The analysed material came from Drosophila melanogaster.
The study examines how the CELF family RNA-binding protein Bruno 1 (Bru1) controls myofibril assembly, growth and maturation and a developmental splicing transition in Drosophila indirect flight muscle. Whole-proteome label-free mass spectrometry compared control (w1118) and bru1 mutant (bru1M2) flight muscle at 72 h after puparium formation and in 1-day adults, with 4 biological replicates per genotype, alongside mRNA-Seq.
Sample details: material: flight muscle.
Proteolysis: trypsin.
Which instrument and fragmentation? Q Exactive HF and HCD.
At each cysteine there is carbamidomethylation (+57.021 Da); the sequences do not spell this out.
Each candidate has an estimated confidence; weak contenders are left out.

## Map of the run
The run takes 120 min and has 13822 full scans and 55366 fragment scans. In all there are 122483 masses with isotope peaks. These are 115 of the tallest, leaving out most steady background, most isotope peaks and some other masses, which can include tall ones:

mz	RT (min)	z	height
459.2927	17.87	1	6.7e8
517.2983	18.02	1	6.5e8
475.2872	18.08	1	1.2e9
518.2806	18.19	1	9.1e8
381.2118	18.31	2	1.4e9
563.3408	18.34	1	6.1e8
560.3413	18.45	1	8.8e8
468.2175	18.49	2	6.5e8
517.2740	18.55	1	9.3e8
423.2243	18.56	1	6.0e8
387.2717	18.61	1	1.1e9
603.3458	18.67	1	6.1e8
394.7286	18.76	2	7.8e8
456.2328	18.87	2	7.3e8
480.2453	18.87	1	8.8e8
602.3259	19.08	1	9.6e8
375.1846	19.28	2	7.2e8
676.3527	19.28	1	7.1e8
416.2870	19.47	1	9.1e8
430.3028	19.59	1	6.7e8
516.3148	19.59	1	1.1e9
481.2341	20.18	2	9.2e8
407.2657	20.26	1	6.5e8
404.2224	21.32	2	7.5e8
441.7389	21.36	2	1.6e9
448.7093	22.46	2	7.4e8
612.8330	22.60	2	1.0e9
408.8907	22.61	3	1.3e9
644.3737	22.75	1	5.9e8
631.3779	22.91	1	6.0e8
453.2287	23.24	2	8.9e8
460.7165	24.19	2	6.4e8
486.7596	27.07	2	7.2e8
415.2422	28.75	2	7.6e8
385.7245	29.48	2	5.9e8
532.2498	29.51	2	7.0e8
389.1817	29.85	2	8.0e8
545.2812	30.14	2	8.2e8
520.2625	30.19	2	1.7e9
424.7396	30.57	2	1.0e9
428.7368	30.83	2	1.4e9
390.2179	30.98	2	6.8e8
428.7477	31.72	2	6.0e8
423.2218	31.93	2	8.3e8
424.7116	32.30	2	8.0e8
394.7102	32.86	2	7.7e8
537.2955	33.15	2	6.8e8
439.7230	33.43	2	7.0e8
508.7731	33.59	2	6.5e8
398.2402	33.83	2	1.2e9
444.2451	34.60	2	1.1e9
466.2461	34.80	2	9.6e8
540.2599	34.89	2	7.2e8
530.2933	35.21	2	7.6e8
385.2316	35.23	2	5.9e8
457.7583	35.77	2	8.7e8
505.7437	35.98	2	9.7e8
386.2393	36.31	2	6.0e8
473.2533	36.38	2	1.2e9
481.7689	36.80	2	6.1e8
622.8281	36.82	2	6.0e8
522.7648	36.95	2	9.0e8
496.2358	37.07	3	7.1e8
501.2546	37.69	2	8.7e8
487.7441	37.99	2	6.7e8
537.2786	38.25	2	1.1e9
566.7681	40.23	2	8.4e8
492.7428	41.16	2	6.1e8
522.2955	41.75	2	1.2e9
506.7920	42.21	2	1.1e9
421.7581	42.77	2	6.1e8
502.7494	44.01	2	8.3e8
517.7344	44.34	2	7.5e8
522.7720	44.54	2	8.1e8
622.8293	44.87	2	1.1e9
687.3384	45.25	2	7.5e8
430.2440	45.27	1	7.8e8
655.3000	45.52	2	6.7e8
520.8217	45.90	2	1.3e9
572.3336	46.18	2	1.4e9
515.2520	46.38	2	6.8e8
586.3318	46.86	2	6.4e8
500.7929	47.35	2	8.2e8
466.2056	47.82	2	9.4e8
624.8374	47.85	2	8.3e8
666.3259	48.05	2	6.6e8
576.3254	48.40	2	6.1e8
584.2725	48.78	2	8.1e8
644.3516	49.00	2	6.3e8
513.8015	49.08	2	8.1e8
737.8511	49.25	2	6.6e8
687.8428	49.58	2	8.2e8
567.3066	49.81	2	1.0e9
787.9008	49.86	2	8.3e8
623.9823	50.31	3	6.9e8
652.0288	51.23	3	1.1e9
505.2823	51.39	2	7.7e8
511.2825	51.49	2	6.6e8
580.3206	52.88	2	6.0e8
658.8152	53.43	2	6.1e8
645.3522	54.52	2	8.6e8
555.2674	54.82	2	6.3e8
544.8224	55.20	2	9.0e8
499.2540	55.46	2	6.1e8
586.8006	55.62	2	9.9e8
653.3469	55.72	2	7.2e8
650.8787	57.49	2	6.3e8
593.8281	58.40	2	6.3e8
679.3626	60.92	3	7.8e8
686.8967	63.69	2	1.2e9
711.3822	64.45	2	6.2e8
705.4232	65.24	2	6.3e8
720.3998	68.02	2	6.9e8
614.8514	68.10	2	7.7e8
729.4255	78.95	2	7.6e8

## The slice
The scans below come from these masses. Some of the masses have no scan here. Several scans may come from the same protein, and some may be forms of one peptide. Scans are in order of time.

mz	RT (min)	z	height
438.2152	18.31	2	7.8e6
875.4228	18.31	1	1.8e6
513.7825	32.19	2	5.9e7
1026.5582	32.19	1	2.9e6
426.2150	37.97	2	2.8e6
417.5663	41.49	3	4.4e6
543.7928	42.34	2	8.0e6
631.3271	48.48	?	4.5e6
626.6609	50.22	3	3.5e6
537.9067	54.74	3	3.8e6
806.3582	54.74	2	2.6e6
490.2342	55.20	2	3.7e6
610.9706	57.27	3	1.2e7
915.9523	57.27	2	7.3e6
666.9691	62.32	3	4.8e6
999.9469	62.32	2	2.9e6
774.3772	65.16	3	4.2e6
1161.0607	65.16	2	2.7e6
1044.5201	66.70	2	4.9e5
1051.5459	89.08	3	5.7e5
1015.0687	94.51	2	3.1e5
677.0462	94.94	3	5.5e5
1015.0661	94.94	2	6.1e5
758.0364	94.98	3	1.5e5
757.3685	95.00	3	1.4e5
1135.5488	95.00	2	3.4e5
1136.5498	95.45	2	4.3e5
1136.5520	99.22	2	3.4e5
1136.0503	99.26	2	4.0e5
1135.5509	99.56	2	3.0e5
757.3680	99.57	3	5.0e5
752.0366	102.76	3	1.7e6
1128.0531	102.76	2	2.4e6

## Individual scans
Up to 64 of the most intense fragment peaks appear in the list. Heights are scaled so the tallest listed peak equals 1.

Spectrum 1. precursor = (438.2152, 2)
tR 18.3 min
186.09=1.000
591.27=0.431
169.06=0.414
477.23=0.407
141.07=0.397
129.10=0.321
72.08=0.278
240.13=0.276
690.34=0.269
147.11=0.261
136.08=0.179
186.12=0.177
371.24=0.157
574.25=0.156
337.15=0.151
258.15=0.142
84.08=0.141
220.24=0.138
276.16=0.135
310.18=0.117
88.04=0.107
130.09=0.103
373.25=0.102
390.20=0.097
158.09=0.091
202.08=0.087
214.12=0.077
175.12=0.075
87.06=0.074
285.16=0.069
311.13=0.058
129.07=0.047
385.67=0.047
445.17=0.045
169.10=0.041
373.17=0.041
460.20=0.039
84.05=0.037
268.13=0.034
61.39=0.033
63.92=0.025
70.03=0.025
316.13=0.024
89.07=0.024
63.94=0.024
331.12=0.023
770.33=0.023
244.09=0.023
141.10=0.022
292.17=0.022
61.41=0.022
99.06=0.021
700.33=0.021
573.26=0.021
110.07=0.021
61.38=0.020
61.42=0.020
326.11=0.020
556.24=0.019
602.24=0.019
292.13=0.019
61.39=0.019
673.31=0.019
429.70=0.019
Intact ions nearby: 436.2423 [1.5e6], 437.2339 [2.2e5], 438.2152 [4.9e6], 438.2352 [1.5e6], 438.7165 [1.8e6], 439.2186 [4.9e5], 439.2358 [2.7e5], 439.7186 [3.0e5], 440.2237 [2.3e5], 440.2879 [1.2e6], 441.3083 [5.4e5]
Peak annotations: {"y1 +K": 147.11, "y2 +E": 276.16, "y3 +N": 390.20, "y4 +S": 477.23, "y5 +N": 591.27, "y6 +V": 690.34, "b2 +AN": 186.09, "b3 +V": 285.16, "y1-H2O": 129.10, "y1-NH3": 130.09, "y2-H2O": 258.15, "y3-NH3": 373.17, "y4-NH3": 460.20, "y5-H2O": 573.26, "y5-NH3": 574.25, "y6-NH3": 673.31, "b2-NH3": 169.06, "b3-NH3": 268.13, "a2": 158.09, "p-NH3++": 429.70, "internal-NV-CO": 186.12, "internal-NS": 202.08, "internal-NV": 214.12, "internal-NE": 244.09, "internal-NSN": 316.13, "internal-SNE": 331.12, "internal-NSNE": 445.17, "imm V": 72.08, "imm E-H2O": 84.05, "imm K-NH3": 84.08, "imm N": 87.06}
Putative peptide: ANVNSNEK [0.99]
Source protein: Ryanodine receptor (RyR, Q24498)

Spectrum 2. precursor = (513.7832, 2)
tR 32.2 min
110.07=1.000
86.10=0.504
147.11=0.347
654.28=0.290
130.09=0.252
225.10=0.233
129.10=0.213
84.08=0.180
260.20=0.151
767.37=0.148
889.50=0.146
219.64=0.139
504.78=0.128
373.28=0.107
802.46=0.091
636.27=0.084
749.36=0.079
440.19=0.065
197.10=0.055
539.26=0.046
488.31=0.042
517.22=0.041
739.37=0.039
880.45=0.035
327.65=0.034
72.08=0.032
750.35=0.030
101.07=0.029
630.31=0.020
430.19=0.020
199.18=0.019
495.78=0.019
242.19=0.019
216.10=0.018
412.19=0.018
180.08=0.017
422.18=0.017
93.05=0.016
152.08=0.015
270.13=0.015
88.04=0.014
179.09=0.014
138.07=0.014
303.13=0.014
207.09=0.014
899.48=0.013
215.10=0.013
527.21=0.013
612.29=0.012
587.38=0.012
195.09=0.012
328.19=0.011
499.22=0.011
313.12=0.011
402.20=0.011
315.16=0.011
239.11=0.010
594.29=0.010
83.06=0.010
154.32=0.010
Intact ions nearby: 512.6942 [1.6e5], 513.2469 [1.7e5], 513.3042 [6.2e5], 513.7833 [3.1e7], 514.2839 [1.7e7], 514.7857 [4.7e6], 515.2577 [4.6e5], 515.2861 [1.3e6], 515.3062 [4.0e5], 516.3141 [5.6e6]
Peak annotations: {"y1 +K": 147.11, "y2 +L": 260.20, "y3 +L": 373.28, "y4 +D": 488.31, "y5 +V": 587.38, "y7 +SQ": 802.46, "y8 +S": 889.50, "b2 +HS": 225.10, "b4 +SQ": 440.19, "b5 +V": 539.26, "b5++": 270.13, "b6 +D": 654.28, "b6++": 327.65, "b7 +L": 767.37, "b8 +L": 880.45, "y1-H2O": 129.10, "y1-NH3": 130.09, "y2-H2O": 242.19, "b2-H2O": 207.09, "b4-H2O": 422.18, "b6-H2O": 636.27, "b7-H2O": 749.36, "b7-NH3": 750.35, "a2": 197.10, "a7": 739.37, "p-H2O++": 504.78, "internal-VD": 215.10, "internal-SQ": 216.10, "internal-SSQ": 303.13, "internal-VDL": 328.19, "internal-SSQV": 402.20, "internal-SQVD": 430.19, "imm V": 72.08, "imm K-NH3": 84.08, "imm L/I": 86.10, "imm D": 88.04, "imm Q": 101.07, "imm H": 110.07}
Putative peptide: HSSQVDLLK [0.99]
Source protein: Ryanodine receptor (RyR, Q24498)

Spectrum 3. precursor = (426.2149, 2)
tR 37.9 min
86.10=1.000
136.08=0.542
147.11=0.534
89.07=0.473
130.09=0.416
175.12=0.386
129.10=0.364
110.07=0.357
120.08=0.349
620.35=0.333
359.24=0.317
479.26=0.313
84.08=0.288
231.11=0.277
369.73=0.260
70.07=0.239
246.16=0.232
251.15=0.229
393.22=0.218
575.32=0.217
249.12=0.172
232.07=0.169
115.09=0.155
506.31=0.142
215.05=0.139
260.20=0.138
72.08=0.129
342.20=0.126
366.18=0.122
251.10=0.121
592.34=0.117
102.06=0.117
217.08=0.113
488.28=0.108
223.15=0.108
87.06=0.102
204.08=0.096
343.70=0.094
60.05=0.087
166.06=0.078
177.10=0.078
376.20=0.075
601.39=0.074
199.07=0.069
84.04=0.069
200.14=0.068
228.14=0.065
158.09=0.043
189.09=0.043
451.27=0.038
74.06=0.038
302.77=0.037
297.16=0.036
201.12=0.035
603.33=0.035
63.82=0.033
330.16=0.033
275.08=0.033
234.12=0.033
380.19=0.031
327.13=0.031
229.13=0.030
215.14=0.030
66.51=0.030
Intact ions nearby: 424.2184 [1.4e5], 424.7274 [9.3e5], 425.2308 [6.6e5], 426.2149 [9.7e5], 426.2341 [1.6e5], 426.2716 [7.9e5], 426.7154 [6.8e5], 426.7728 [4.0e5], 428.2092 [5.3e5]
Peak annotations: {"y1 +R": 175.12, "y2 +A": 246.16, "y3 +F": 393.22, "y4 +I": 506.31, "y5 +N": 620.35, "b2 +AC": 232.07, "y1-NH3": 158.09, "y2-NH3": 229.13, "y3-NH3": 376.20, "y5-NH3": 603.33, "a2": 204.08, "imm L/I": 86.10, "imm N": 87.06, "imm F": 120.08}
Putative peptide: ACNIFAR [0.99]
Source protein: Ryanodine receptor (RyR, Q24498)

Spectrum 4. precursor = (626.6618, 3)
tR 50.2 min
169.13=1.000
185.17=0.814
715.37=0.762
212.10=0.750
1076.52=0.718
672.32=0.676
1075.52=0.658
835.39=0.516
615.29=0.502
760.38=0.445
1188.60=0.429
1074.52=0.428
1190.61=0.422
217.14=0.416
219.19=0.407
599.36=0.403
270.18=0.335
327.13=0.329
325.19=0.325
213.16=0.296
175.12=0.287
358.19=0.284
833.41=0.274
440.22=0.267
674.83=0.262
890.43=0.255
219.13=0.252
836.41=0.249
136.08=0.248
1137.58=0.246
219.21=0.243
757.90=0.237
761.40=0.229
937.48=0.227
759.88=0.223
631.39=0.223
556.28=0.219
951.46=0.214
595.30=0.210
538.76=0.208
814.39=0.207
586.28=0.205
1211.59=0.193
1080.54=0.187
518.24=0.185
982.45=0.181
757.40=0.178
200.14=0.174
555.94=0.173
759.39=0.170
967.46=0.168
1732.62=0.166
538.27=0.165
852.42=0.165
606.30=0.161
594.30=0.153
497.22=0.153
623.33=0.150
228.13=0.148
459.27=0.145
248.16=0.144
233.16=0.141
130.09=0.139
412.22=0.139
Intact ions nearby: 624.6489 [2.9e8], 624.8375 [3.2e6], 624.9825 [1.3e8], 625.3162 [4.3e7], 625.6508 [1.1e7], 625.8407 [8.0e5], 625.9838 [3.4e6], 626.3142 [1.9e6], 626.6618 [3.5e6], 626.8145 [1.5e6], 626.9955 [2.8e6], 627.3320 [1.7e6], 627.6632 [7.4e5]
Peak annotations: {"y6": 715.37, "y6++": 358.19, "y7 +H": 852.42, "y8 +D": 967.46, "y9 +I": 1080.54, "y10 +M": 1211.59, "y10++": 606.30, "y11++ +H": 674.83, "y13++ +GL": 759.88, "y14++ +F": 833.41, "y14+++": 555.94, "b2 +VL": 213.16, "y1-NH3": 130.09, "a2": 185.17, "internal-HMID": 497.22, "y14+++ 13C": 556.28}
Putative peptide: VLFGLHMIDHPQQQSK [0.99]
Source protein: Ryanodine receptor (RyR, Q24498)

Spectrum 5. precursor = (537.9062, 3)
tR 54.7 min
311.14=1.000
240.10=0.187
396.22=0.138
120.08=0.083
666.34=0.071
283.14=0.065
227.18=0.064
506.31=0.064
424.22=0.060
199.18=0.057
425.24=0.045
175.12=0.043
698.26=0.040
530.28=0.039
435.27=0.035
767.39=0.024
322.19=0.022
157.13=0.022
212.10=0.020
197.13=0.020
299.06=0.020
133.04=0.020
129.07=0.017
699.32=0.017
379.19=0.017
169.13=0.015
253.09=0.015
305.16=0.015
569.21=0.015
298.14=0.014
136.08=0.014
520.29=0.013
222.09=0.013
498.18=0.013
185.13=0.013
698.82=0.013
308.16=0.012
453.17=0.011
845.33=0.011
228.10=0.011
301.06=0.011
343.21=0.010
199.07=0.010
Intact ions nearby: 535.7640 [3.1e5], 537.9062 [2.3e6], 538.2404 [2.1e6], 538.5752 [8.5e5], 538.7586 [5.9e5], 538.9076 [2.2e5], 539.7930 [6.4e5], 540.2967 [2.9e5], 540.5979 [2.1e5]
Peak annotations: {"y1 +R": 175.12, "y2 +F": 322.19, "y3 +L": 435.27, "y4 +A": 506.31, "y5 +C": 666.34, "y6 +T": 767.39, "b4": 498.18, "b5 +A": 569.21, "b6 +E": 698.26, "b7 +F": 845.33, "y2-NH3": 305.16, "imm F": 120.08, "imm C(cam)": 133.04}
Putative peptide: NMHDAEFTCALFR [0.99]
Source protein: Ryanodine receptor (RyR, Q24498)

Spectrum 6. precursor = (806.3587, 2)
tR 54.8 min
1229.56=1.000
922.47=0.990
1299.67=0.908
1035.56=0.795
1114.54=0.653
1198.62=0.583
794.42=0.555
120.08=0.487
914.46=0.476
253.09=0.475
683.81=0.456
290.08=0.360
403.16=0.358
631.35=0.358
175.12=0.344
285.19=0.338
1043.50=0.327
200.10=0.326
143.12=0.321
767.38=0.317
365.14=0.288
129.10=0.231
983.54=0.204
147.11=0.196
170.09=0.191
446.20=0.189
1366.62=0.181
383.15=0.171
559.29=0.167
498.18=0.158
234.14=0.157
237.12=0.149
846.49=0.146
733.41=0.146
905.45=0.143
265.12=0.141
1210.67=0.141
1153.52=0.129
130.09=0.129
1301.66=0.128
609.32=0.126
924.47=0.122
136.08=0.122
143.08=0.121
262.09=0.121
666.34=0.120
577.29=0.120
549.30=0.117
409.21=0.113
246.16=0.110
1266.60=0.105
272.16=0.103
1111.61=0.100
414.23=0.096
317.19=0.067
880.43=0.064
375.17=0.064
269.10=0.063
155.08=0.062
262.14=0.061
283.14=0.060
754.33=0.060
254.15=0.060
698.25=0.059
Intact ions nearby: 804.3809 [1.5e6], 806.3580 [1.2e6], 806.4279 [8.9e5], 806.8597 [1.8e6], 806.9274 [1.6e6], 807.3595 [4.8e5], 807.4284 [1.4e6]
Same neutral mass as scan 5, in a different charge state and at about the same time. Shared peaks include scan 5's b4, b6, y1, y5 and y6.
Peak annotations: {"y1 +R": 175.12, "y5": 666.34, "y6 +T": 767.38, "y7 +F": 914.46, "y8 +E": 1043.50, "y9 +A": 1114.54, "y10 +D": 1229.56, "y11 +H": 1366.62, "y11++": 683.81, "b3 +NMH": 383.15, "b4 +D": 498.18, "b6 +AE": 698.25, "b3-H2O": 365.14, "internal-TCAL": 446.20, "imm F": 120.08}
Putative peptide: NMHDAEFTCALFR [0.99]
Source protein: Ryanodine receptor (RyR, Q24498)
Further peaks fit a co-eluting peptide: AAGITYIQYSNIAAR/2 at m/z 806.43, with b2 143.08, b3 200.10, y2 246.16, y3 317.19, b5 414.23, y6 631.35, y7 794.42, y8 922.47, y9 1035.56, y10 1198.62, y11 1299.67

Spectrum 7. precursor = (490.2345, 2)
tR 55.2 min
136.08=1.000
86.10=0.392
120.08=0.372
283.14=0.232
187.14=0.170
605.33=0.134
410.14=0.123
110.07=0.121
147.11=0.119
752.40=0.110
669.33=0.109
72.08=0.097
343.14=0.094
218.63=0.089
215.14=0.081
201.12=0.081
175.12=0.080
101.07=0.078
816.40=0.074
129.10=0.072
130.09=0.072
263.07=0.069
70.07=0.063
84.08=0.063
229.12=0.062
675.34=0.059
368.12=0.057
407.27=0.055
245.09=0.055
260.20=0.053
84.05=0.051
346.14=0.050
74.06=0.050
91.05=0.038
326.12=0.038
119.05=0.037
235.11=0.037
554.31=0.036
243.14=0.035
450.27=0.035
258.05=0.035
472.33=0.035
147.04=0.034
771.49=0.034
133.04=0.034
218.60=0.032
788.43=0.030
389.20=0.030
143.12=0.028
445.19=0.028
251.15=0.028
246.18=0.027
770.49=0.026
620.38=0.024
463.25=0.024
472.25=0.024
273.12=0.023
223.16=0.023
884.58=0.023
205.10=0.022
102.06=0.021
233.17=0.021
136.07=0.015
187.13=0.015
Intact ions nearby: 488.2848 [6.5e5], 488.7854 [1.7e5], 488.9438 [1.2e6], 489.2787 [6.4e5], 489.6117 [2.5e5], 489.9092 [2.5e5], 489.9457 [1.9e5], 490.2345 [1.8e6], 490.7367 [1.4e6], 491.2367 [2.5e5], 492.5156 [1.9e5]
Peak annotations: {"y1 +K": 147.11, "y2 +L": 260.20, "y3 +F": 407.27, "y5 +DM(ox)": 669.33, "y6 +F": 816.40, "y1-H2O": 129.10, "y1-NH3": 130.09, "y5-CH4SO": 605.33, "y6-CH4SO": 752.40, "a2": 283.14, "internal-DM(ox)": 263.07, "internal-FDM(ox)": 410.14, "imm K-NH3": 84.08, "imm L/I": 86.10, "imm F": 120.08, "imm Y": 136.08}
Putative peptide: YFDM(ox)FLK [0.99]
Source protein: Ryanodine receptor (RyR, Q24498)

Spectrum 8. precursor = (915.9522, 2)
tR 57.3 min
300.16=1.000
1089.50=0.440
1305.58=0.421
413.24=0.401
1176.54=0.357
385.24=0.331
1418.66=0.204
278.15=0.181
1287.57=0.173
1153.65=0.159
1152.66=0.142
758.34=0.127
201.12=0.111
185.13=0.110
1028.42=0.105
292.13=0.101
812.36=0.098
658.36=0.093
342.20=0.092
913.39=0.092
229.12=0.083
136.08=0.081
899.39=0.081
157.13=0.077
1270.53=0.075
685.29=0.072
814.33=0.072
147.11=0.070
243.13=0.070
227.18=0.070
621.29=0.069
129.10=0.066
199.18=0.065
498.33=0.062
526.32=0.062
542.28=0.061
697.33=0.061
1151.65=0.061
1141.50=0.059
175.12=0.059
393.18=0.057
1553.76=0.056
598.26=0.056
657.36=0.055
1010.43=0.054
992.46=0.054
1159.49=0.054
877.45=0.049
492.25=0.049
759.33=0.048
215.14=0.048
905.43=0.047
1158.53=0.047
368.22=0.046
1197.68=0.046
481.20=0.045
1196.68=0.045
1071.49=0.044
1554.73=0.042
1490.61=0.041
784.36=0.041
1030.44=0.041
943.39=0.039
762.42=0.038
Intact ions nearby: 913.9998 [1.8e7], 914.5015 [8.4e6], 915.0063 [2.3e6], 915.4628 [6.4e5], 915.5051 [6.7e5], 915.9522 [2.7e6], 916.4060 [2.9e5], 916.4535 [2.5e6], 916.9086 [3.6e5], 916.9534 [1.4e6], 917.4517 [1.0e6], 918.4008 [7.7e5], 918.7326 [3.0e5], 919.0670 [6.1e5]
Peak annotations: {"y1 +K": 147.11, "y2 +M": 278.15, "y3 +D": 393.18, "y4 +V": 492.25, "y5 +E": 621.29, "y7 +FH": 905.43, "y8 +S": 992.46, "y9 +P": 1089.50, "y10 +S": 1176.54, "y11 +E": 1305.58, "y12 +I": 1418.66, "b2 +LA": 185.13, "b3 +D": 300.16, "b4 +L": 413.24, "b5 +I": 526.32, "b14": 1553.76, "y1-H2O": 129.10, "y9-H2O": 1071.49, "y10-H2O": 1158.53, "y11-H2O": 1287.57, "a2": 157.13, "a4": 385.24, "a5": 498.33, "internal-LI-CO": 199.18, "internal-DL-CO": 201.12, "internal-IE-CO": 215.14, "internal-LI": 227.18, "internal-DL": 229.12, "internal-IE": 243.13, "internal-DLI": 342.20, "internal-HEVD": 481.20, "internal-PSFHE": 598.26, "internal-PSFHEV": 697.33}
Putative peptide: LADLIESPSFHEVDMK [0.99]
Source protein: Ryanodine receptor (RyR, Q24498)

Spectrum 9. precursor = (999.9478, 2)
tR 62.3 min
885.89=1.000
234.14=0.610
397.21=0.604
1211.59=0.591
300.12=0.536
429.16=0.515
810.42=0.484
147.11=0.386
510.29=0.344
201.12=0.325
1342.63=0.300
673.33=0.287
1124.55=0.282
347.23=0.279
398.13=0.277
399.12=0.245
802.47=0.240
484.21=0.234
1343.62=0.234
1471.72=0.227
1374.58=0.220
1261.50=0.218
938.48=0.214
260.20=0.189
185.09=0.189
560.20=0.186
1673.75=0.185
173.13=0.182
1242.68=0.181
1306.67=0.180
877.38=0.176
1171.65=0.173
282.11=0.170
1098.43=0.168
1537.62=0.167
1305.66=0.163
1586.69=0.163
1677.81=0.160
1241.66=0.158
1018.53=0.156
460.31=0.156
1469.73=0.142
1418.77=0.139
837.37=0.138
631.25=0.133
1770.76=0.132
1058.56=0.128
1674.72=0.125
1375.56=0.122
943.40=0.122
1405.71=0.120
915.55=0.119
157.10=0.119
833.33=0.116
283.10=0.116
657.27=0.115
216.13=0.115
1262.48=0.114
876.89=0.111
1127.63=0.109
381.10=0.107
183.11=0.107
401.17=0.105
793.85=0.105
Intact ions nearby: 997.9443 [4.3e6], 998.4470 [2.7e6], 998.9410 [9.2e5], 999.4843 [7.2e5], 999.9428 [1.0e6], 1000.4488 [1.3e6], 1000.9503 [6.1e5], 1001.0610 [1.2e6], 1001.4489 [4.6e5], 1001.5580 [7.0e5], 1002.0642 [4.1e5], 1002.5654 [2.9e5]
Peak annotations: {"y1 +K": 147.11, "y2 +S": 234.14, "y3 +Y": 397.21, "y4 +L": 510.29, "y6 +HY": 810.42, "y7 +Q": 938.48, "y8 +W": 1124.55, "y9 +S": 1211.59, "y10 +M": 1342.63, "y12 +DE": 1586.69, "y12++": 793.85, "y13++ +S": 837.37, "y14 +P": 1770.76, "y14++": 885.89, "y15++ +D": 943.40, "b6": 657.27, "y2-H2O": 216.13, "y14-H2O++": 876.89, "y14-NH3++": 877.38, "a2": 201.12, "internal-PS-CO": 157.10, "internal-PS": 185.09, "internal-DPS-H2O": 282.11, "internal-DPS": 300.12, "internal-PSDE": 429.16, "internal-PSDEM": 560.20}
Putative peptide: LDPSDEMSWQHYLYSK [0.99]
Source protein: Ryanodine receptor (RyR, Q24498)

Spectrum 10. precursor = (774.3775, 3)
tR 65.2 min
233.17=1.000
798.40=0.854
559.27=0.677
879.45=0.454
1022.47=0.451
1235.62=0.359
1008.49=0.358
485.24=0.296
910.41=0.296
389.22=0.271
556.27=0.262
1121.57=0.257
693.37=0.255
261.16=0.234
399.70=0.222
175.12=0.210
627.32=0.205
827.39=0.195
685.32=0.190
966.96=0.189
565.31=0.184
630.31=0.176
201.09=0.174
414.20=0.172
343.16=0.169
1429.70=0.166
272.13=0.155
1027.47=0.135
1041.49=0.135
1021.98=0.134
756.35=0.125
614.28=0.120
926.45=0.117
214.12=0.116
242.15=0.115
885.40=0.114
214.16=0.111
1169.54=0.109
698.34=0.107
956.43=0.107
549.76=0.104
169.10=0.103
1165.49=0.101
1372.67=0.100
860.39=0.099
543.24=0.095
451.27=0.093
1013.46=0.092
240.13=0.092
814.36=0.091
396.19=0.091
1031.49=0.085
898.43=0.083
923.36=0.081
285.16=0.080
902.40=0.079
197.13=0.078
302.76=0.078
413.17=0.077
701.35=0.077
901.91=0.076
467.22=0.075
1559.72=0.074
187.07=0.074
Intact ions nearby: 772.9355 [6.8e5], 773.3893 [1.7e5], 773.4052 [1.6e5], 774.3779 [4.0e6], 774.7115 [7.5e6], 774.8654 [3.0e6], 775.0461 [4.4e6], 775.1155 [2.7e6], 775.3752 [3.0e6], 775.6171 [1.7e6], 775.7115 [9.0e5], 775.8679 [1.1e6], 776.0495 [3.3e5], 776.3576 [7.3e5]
Peak annotations: {"y1 +R": 175.12, "y3 +YL": 451.27, "y4 +N": 565.31, "y5 +Q": 693.37, "y6 +W": 879.45, "y7 +E": 1008.49, "y8 +L": 1121.57, "y9 +N": 1235.62, "y10 +H": 1372.67, "y11 +G": 1429.70, "y14++ +TCE": 910.41, "y15++ +L": 966.96, "b2 +FI": 261.16, "b3 +Q": 389.22, "y16-H2O++": 1021.98, "y16-NH3++": 1022.47, "a2": 233.17, "internal-EG": 187.07, "internal-IQ-CO": 214.16, "internal-IQ": 242.15}
Putative peptide: FIQLTCEGHNLEWQNYLR [0.99]
Source protein: Ryanodine receptor (RyR, Q24498)

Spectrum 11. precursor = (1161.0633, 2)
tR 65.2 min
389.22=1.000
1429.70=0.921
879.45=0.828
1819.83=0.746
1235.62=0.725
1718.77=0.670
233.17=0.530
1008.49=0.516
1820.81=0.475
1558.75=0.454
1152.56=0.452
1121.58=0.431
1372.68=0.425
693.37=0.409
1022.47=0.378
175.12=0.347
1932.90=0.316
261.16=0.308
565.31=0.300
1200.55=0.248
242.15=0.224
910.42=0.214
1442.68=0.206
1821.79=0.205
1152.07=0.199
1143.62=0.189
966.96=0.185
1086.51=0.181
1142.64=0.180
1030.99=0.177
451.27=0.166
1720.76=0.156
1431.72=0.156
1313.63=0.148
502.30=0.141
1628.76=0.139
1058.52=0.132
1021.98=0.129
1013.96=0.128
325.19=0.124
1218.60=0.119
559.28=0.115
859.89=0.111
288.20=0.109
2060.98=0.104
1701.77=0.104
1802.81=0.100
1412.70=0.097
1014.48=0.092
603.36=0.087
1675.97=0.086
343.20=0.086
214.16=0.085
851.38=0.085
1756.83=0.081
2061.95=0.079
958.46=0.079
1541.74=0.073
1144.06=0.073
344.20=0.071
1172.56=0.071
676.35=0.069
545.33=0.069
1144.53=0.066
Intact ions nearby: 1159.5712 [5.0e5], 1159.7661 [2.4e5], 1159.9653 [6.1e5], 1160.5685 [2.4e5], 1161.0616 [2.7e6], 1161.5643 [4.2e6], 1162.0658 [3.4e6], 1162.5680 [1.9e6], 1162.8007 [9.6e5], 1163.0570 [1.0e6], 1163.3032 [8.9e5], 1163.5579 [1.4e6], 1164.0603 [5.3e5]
Same neutral mass as scan 10, at another charge and at about the same time. The peaks in common include that scan's y6, y7, y8, y9, y10, y11, y14++ and y15++.
Peak annotations: {"y1 +R": 175.12, "y2 +L": 288.20, "y3 +Y": 451.27, "y4 +N": 565.31, "y5 +Q": 693.37, "y6 +W": 879.45, "y7 +E": 1008.49, "y8 +L": 1121.58, "y9 +N": 1235.62, "y10 +H": 1372.68, "y11 +G": 1429.70, "y12 +E": 1558.75, "y13 +C": 1718.77, "y13++": 859.89, "y14 +T": 1819.83, "y14++": 910.42, "y15 +L": 1932.90, "y15++": 966.96, "y16 +Q": 2060.98, "y16++": 1030.99, "b2 +FI": 261.16, "b3 +Q": 389.22, "b4 +L": 502.30, "b5 +T": 603.36, "b9": 1086.51, "b10 +N": 1200.55, "b11 +L": 1313.63, "b12 +E": 1442.68, "b13 +W": 1628.76, "b14 +Q": 1756.83, "y5-NH3": 676.35, "y9-NH3": 1218.60, "y13-NH3": 1701.77, "y13-NH3++": 851.38, "y14-NH3": 1802.81, "y16-H2O++": 1021.98, "y16-NH3++": 1022.47, "a2": 233.17, "a9": 1058.52, "a10": 1172.56, "p-H2O++": 1152.07, "p-NH3++": 1152.56, "internal-IQ-CO": 214.16, "internal-IQ": 242.15, "internal-QLT-H2O": 325.19, "internal-QLT": 343.20}
Putative peptide: FIQLTCEGHNLEWQNYLR [0.99]
Source protein: Ryanodine receptor (RyR, Q24498)

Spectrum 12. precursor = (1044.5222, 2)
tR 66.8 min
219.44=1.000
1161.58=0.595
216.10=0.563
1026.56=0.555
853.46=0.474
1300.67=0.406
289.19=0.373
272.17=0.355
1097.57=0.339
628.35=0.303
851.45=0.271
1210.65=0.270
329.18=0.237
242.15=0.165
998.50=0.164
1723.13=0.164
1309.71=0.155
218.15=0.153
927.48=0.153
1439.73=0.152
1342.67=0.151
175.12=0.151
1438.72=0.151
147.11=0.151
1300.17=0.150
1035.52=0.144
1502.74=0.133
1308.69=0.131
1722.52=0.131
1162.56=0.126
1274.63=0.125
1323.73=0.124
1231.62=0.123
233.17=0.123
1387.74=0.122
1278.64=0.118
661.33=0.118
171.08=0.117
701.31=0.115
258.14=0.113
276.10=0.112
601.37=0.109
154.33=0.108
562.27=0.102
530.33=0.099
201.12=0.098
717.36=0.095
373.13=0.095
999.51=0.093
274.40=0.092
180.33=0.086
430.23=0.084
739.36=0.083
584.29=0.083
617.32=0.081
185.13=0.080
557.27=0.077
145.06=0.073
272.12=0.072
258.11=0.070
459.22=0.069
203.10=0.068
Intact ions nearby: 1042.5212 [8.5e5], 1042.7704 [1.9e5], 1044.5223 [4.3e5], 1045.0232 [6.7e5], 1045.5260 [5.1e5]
Peak annotations: {"y1 +K": 147.11, "y2 +A": 218.15, "y3 +A": 289.19, "y5 +QI": 530.33, "y6 +A": 601.37, "y8 +SY": 851.45, "y9 +M(ox)": 998.50, "y10 +Y": 1161.58, "y11 +L": 1274.63, "y12 +L": 1387.74, "y13 +D": 1502.74, "b2 +SG": 145.06, "b3 +A": 216.10, "b4 +L": 329.18, "b7 +QED": 701.31, "b9 +LL": 927.48, "y2-NH3": 201.12, "y10-CH4SO": 1097.57, "y11-CH4SO": 1210.65, "y12-CH4SO": 1323.73, "p-H2O++": 1035.52, "internal-GAL": 242.15, "internal-QED": 373.13}
Putative peptide: SGALQEDLLYM(ox)SYAQIAAK [0.99]
Source protein: Ryanodine receptor (RyR, Q24498)

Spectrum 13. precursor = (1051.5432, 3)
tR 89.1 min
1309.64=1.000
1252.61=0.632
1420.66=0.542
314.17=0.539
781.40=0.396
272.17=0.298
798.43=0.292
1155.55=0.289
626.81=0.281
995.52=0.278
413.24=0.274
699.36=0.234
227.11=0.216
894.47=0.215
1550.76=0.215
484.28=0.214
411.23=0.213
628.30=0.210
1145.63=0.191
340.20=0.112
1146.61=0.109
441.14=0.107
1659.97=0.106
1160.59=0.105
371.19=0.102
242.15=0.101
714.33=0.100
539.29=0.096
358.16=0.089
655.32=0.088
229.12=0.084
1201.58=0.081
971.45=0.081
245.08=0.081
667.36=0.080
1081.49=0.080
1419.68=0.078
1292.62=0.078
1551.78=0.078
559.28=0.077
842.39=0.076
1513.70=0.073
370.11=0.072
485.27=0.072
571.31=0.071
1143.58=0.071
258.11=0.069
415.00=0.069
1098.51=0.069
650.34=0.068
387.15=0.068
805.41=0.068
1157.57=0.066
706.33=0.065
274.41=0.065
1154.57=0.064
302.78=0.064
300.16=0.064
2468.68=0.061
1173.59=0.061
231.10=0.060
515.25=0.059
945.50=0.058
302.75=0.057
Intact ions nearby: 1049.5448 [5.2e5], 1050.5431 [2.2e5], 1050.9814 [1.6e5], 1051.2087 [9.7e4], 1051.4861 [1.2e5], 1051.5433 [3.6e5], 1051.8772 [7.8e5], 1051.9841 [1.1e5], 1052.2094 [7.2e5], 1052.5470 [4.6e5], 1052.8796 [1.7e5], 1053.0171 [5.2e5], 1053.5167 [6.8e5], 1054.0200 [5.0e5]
Peak annotations: {"y2 +AH": 227.11, "y3 +L": 340.20, "y4 +A": 411.23, "y5 +Q": 539.29, "y6 +Q": 667.36, "y7 +N": 781.40, "y8 +L": 894.47, "y9 +T": 995.52, "y10 +C": 1155.55, "y11 +P": 1252.61, "y11++": 626.81, "y12 +G": 1309.64, "y12++": 655.32, "y14 +IQ": 1550.76, "b3 +AIE": 314.17, "b4 +V": 413.24, "b5 +A": 484.28, "b6 +S": 571.31, "b7 +Q": 699.36, "b8 +V": 798.43, "b9 +F": 945.50, "b11 +NT": 1160.59, "y6-NH3": 650.34, "y12-NH3": 1292.62, "y13-H2O": 1419.68, "y13-NH3": 1420.66, "b11-NH3": 1143.58, "internal-EV": 229.12, "internal-TE": 231.10, "internal-IQ": 242.15, "internal-EVA": 300.16}
Putative peptide: AIEVASQVFNTLTEVIQGPCTLNQQALAH [0.99]
Source protein: Ryanodine receptor (RyR, Q24498)

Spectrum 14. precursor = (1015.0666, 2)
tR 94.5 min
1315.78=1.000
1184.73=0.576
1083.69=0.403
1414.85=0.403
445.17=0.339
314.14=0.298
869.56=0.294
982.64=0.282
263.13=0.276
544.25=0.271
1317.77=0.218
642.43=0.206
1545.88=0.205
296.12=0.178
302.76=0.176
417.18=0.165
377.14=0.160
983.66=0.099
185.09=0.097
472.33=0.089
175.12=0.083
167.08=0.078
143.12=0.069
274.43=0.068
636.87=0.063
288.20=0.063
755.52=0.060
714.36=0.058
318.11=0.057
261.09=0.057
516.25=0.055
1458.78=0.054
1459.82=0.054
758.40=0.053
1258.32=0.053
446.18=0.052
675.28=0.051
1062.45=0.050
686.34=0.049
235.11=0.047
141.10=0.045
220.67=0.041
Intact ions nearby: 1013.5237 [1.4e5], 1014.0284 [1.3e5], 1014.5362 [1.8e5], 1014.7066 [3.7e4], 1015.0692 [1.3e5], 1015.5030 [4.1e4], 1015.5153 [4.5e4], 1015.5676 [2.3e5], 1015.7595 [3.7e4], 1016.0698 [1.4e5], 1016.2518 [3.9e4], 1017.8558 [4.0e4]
Peak annotations: {"y1 +R": 175.12, "y2 +L": 288.20, "y4 +AI": 472.33, "y6 +GI": 642.43, "y7 +L": 755.52, "y8 +N": 869.56, "y9 +L": 982.64, "y10 +T": 1083.69, "y11 +T": 1184.73, "y12 +M": 1315.78, "y13 +V": 1414.85, "y14 +M": 1545.88, "b7": 714.36, "a2": 143.12, "internal-PS-H2O": 167.08, "internal-PS": 185.09, "internal-EM": 261.09, "internal-PSE-H2O": 296.12, "internal-PSE": 314.14, "internal-PSEM": 445.17, "internal-PSEMV": 544.25, "internal-PSEMVM": 675.28}
Putative peptide: GIPSEMVMTTLNLGIAILR [0.99]
Source protein: Ryanodine receptor (RyR, Q24498)

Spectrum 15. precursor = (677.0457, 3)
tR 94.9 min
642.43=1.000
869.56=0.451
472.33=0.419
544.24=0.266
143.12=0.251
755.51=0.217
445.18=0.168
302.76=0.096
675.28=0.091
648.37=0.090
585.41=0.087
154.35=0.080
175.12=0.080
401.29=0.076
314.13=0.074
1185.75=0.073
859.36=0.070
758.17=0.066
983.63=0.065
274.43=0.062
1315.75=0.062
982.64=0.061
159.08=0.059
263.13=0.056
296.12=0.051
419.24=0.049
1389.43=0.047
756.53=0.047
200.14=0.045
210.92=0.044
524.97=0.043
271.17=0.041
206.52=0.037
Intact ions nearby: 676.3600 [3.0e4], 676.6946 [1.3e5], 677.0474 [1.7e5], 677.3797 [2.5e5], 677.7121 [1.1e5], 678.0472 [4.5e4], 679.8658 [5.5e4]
Same neutral mass as scan 14, in a different charge state and at about the same time. Recurring here: scan 14's y1, y4, y6, y7, y8 and y9.
Peak annotations: {"y1 +R": 175.12, "y3 +IL": 401.29, "y4 +A": 472.33, "y5 +I": 585.41, "y6 +G": 642.43, "y7 +L": 755.51, "y8 +N": 869.56, "y9 +L": 982.64, "y2-NH3": 271.17, "a2": 143.12, "internal-PSE-H2O": 296.12, "internal-PSE": 314.13, "internal-PSEM": 445.18, "internal-PSEMV": 544.24, "internal-PSEMVM": 675.28, "y9 13C": 983.63}
Putative peptide: GIPSEMVMTTLNLGIAILR [0.90]
Source protein: Ryanodine receptor (RyR, Q24498)

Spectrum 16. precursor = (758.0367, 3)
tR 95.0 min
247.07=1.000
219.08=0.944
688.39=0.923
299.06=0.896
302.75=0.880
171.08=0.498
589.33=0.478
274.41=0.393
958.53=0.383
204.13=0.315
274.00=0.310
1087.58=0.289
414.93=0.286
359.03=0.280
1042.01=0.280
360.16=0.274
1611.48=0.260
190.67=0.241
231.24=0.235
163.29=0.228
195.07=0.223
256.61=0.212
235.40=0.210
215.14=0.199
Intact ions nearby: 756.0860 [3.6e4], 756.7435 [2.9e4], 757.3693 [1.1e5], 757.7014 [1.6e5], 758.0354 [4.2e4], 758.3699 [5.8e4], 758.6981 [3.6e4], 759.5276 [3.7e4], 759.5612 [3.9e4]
Peak annotations: {"y2 +GK": 204.13, "y6": 589.33, "y7 +V": 688.39, "y10 +GNV": 958.53, "y11 +E": 1087.58, "b2 +DM": 247.07, "b3 +I": 360.16, "a2": 219.08, "internal-IT": 215.14}
Putative peptide: DMITMM(ox)LSMLEGNVVNGTIGK at M+2 [0.30]; else DMITM(ox)MLSMLEGNVVNGTIGK at M+2 [0.30]; else DMITMMLSM(ox)LEGNVVNGTIGK at M+2 [0.25]
Source protein: Ryanodine receptor (RyR, Q24498)

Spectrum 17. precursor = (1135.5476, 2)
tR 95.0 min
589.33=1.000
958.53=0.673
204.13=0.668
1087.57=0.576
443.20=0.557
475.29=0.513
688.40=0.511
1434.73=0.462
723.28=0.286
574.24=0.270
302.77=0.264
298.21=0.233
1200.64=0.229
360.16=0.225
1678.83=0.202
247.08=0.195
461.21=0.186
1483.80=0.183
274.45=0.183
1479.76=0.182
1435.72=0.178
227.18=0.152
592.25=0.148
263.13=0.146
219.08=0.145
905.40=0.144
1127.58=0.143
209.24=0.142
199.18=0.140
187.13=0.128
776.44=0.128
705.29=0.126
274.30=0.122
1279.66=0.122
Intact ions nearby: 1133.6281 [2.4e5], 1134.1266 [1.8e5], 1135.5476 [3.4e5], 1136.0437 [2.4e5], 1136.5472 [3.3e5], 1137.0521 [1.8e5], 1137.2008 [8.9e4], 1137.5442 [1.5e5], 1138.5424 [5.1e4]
Peak annotations: {"y2 +GK": 204.13, "y5 +GTI": 475.29, "y6 +N": 589.33, "y7 +V": 688.40, "y10 +GNV": 958.53, "y11 +E": 1087.57, "y12 +L": 1200.64, "y14 +SM(ox)": 1434.73, "y16 +ML": 1678.83, "b2 +DM": 247.08, "b3 +I": 360.16, "b4 +T": 461.21, "b5 +M": 592.25, "b6 +M": 723.28, "b4-H2O": 443.20, "b5-H2O": 574.24, "b6-H2O": 705.29, "b8-H2O": 905.40, "a2": 219.08}
Putative peptide: DMITMMLSM(ox)LEGNVVNGTIGK [0.99]
Source protein: Ryanodine receptor (RyR, Q24498)

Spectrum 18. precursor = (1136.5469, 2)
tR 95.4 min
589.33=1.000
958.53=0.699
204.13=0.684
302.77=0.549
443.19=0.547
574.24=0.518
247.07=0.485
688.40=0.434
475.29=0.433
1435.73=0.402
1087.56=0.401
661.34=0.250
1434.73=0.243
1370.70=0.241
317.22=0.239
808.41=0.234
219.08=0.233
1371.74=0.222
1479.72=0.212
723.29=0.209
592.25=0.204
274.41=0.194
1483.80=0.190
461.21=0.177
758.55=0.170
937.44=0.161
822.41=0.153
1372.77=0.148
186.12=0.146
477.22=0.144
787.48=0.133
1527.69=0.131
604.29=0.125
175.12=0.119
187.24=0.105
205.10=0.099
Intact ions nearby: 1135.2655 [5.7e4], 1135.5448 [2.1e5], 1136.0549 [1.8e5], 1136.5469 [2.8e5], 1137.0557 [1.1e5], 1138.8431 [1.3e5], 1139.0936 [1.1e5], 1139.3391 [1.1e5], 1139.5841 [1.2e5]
Peak annotations: {"y2 +GK": 204.13, "y3 +I": 317.22, "y5 +GT": 475.29, "y6 +N": 589.33, "y7 +V": 688.40, "y8 +V": 787.48, "y10 +GN": 958.53, "y11 +E": 1087.56, "y14 +SM(ox)L": 1434.73, "b2 +DM": 247.07, "b4 +IT": 461.21, "b5 +M": 592.25, "b6 +M": 723.29, "y2-H2O": 186.12, "y15-CH4SO": 1483.80, "b4-H2O": 443.19, "b5-H2O": 574.24, "a2": 219.08, "internal-MITM": 477.22, "y14 13C": 1435.73}
Putative peptide: DMITMMLSM(ox)LEGNVVNGTIGK at M+2 [0.99]
Source protein: Ryanodine receptor (RyR, Q24498)

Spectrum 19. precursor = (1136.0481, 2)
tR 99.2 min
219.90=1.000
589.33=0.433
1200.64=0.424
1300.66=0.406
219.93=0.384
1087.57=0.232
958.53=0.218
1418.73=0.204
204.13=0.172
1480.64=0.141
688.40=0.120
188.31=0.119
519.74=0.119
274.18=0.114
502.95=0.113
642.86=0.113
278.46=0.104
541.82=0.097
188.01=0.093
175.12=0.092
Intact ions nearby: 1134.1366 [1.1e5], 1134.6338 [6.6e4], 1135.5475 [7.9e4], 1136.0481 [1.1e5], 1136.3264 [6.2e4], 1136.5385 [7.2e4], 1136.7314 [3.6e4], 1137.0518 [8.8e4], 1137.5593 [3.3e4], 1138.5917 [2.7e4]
Peak annotations: {"y2 +GK": 204.13, "y6": 589.33, "y7 +V": 688.40, "y10 +GNV": 958.53, "y11 +E": 1087.57, "y12 +L": 1200.64, "y14 +SM": 1418.73}
Putative peptide: DMITM(ox)MLSMLEGNVVNGTIGK at M+1 [0.40]; else DMITMM(ox)LSMLEGNVVNGTIGK at M+1 [0.35]; else DM(ox)ITMMLSMLEGNVVNGTIGK at M+1 [0.15]
Source protein: Ryanodine receptor (RyR, Q24498)

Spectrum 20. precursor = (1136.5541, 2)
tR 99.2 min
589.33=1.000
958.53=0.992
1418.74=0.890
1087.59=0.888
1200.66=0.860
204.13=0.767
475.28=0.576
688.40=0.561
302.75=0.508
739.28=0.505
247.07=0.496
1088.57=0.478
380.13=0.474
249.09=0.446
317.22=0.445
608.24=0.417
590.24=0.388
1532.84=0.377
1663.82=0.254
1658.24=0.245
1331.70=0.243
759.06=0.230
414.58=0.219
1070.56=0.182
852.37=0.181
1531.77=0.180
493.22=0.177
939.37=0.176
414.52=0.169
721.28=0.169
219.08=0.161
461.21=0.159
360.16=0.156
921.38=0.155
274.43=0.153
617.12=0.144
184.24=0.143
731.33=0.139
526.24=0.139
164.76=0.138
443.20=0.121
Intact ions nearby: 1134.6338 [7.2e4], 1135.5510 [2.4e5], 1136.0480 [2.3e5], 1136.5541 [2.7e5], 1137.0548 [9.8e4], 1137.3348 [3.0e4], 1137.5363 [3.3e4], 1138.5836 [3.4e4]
Peak annotations: {"y2 +GK": 204.13, "y3 +I": 317.22, "y5 +GT": 475.28, "y6 +N": 589.33, "y7 +V": 688.40, "y10 +GNV": 958.53, "y12 +LE": 1200.66, "y13 +M": 1331.70, "y14 +S": 1418.74, "b2 +DM": 247.07, "b3 +I": 360.16, "b4 +T": 461.21, "b5 +M(ox)": 608.24, "b6 +M": 739.28, "b7 +L": 852.37, "b4-H2O": 443.20, "b5-H2O": 590.24, "b8-H2O": 921.38, "a2": 219.08, "internal-TM(ox)": 249.09, "internal-TM(ox)M": 380.13, "internal-MITM(ox)": 493.22}
Putative peptide: DMITM(ox)MLSMLEGNVVNGTIGK at M+2 [0.98]
Source protein: Ryanodine receptor (RyR, Q24498)

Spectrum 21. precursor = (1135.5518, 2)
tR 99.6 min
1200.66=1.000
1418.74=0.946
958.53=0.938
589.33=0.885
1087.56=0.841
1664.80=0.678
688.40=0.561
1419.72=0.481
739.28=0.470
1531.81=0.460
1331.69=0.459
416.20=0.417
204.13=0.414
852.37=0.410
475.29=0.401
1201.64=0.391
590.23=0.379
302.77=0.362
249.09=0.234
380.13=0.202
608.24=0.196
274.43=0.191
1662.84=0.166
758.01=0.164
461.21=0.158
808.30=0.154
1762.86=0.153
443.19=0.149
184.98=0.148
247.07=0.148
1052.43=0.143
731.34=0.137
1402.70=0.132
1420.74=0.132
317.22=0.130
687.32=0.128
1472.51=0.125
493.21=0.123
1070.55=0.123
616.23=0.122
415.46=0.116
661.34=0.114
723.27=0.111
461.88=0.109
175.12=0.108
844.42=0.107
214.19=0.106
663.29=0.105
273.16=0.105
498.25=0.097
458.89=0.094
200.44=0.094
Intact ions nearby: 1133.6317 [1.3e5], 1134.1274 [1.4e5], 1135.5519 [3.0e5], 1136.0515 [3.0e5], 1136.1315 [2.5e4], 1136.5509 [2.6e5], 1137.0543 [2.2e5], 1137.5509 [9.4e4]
Same precursor as scan 17, but 5 min later. A modification may sit on another residue here, which would move the fragments between the two sites. Shared peaks include scan 17's b4, y2, y5, y6, y7, y10, y11 and y12.
Peak annotations: {"y2 +GK": 204.13, "y3 +I": 317.22, "y5 +GT": 475.29, "y6 +N": 589.33, "y7 +V": 688.40, "y10 +GNV": 958.53, "y11 +E": 1087.56, "y12 +L": 1200.66, "y13 +M": 1331.69, "y14 +S": 1418.74, "y15 +L": 1531.81, "y16 +M": 1662.84, "b2 +DM": 247.07, "b4 +IT": 461.21, "b5 +M(ox)": 608.24, "b6 +M": 739.28, "b7 +L": 852.37, "y11-NH3": 1070.55, "b4-H2O": 443.19, "b5-H2O": 590.23, "b9-H2O": 1052.43, "internal-TM(ox)": 249.09, "internal-TM(ox)M": 380.13}
Putative peptide: DMITM(ox)MLSMLEGNVVNGTIGK [0.99]
Source protein: Ryanodine receptor (RyR, Q24498)

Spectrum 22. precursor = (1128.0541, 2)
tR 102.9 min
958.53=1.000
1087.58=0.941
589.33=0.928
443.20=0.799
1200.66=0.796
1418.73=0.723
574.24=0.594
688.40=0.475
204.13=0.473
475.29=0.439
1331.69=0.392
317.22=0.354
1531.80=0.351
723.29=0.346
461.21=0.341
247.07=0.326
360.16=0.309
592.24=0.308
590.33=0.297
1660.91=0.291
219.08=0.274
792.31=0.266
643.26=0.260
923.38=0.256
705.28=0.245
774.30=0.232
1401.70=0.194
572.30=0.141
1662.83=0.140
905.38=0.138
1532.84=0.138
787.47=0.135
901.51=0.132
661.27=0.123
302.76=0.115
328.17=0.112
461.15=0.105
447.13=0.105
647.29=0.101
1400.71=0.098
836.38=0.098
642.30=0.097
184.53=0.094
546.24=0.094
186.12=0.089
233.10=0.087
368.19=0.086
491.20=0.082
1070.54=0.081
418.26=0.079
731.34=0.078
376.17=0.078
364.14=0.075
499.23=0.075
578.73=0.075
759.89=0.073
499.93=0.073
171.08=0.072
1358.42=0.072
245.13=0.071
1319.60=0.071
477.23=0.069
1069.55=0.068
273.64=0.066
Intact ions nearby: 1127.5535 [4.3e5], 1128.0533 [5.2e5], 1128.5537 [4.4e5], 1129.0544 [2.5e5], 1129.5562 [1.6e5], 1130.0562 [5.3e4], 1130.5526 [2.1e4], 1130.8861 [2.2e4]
Peak annotations: {"y2 +GK": 204.13, "y3 +I": 317.22, "y4 +T": 418.26, "y5 +G": 475.29, "y6 +N": 589.33, "y7 +V": 688.40, "y8 +V": 787.47, "y9 +N": 901.51, "y10 +G": 958.53, "y11 +E": 1087.58, "y12 +L": 1200.66, "y13 +M": 1331.69, "y14 +S": 1418.73, "y15 +L": 1531.80, "y16 +M": 1662.83, "b2 +DM": 247.07, "b3 +I": 360.16, "b4 +T": 461.21, "b5 +M": 592.24, "b6 +M": 723.29, "b7 +L": 836.38, "y2-H2O": 186.12, "y6-NH3": 572.30, "y11-H2O": 1069.55, "y11-NH3": 1070.54, "y14-H2O": 1400.71, "y14-NH3": 1401.70, "b4-H2O": 443.20, "b5-H2O": 574.24, "b6-H2O": 705.28, "b8-H2O": 905.38, "a2": 219.08, "internal-TM": 233.10, "internal-MI": 245.13, "internal-TMM": 364.14, "internal-MML": 376.17}
Putative peptide: DMITMMLSMLEGNVVNGTIGK at M+1 [0.99]
Source protein: Ryanodine receptor (RyR, Q24498)

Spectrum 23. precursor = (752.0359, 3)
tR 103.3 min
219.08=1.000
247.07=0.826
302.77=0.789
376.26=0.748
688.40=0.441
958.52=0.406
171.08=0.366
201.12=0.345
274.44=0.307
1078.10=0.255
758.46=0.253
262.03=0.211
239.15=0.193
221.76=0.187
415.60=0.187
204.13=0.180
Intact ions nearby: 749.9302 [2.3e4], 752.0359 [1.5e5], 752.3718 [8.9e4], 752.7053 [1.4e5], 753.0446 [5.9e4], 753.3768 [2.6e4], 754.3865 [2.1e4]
Compared with scan 17, this peptide measures about 15.99 Da lighter. The peaks in common include that scan's b2, y2, y7 and y10.
Peak annotations: {"y2 +GK": 204.13, "y7": 688.40, "y10 +GNV": 958.52, "b2 +DM": 247.07, "y4-NH3++": 201.12, "a2": 219.08}
Putative peptide: DMITMMLSMLEGNVVNGTIGK [0.60]; else other [0.40]
Source protein: Ryanodine receptor (RyR, Q24498), if the peptide is right

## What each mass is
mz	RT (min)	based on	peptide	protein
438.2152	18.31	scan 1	ANVNSNEK	RyR
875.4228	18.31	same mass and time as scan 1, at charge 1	ANVNSNEK	RyR
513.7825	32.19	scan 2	HSSQVDLLK	RyR
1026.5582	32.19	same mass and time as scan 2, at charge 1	HSSQVDLLK	RyR
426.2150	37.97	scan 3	ACNIFAR	RyR
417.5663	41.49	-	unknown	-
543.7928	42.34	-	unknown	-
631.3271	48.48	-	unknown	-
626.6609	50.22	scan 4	VLFGLHMIDHPQQQSK	RyR
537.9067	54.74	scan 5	NMHDAEFTCALFR	RyR
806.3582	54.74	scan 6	NMHDAEFTCALFR	RyR
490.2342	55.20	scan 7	YFDM(ox)FLK	RyR
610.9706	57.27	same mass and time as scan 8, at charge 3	LADLIESPSFHEVDMK	RyR
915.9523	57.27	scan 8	LADLIESPSFHEVDMK	RyR
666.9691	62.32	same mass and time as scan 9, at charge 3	LDPSDEMSWQHYLYSK	RyR
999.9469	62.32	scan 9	LDPSDEMSWQHYLYSK	RyR
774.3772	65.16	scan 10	FIQLTCEGHNLEWQNYLR	RyR
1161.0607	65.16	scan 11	FIQLTCEGHNLEWQNYLR	RyR
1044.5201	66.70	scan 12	SGALQEDLLYM(ox)SYAQIAAK	RyR
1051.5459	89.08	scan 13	AIEVASQVFNTLTEVIQGPCTLNQQALAH	RyR
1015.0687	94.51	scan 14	GIPSEMVMTTLNLGIAILR	RyR
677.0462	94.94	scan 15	GIPSEMVMTTLNLGIAILR	RyR
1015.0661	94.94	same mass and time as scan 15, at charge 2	GIPSEMVMTTLNLGIAILR	RyR
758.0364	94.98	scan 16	DMITMM(ox)LSMLEGNVVNGTIGK at M+2 (site uncertain)	RyR
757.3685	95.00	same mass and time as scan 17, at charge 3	DMITMMLSM(ox)LEGNVVNGTIGK	RyR
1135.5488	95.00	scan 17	DMITMMLSM(ox)LEGNVVNGTIGK	RyR
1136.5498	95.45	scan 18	DMITMMLSM(ox)LEGNVVNGTIGK at M+2	RyR
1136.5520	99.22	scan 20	DMITM(ox)MLSMLEGNVVNGTIGK at M+2	RyR
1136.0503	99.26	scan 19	DMITM(ox)MLSMLEGNVVNGTIGK at M+1 (site uncertain)	RyR
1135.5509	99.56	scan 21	DMITM(ox)MLSMLEGNVVNGTIGK	RyR
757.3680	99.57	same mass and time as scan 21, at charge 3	DMITM(ox)MLSMLEGNVVNGTIGK	RyR
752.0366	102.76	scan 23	DMITMMLSMLEGNVVNGTIGK (uncertain)	RyR, if the peptide is right
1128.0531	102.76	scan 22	DMITMMLSMLEGNVVNGTIGK at M+1	RyR

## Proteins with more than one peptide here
- Scans 1, 2, 3, 4, 5, 6, 7, 8, 9, 10, 11, 12, 13, 14, 15, 16, 17, 18, 19, 20, 21 and 22: 13 peptides of Ryanodine receptor (RyR, Q24498). These scans cover residues 3675-3690, 3706-3713, 3731-3746, 3778-3784, 3845-3863, 3924-3942, 4004-4034, 4084-4112, 4136-4144, 4152-4172 and 4191-4213 of its 5127 residues. Scan 23 may belong here too.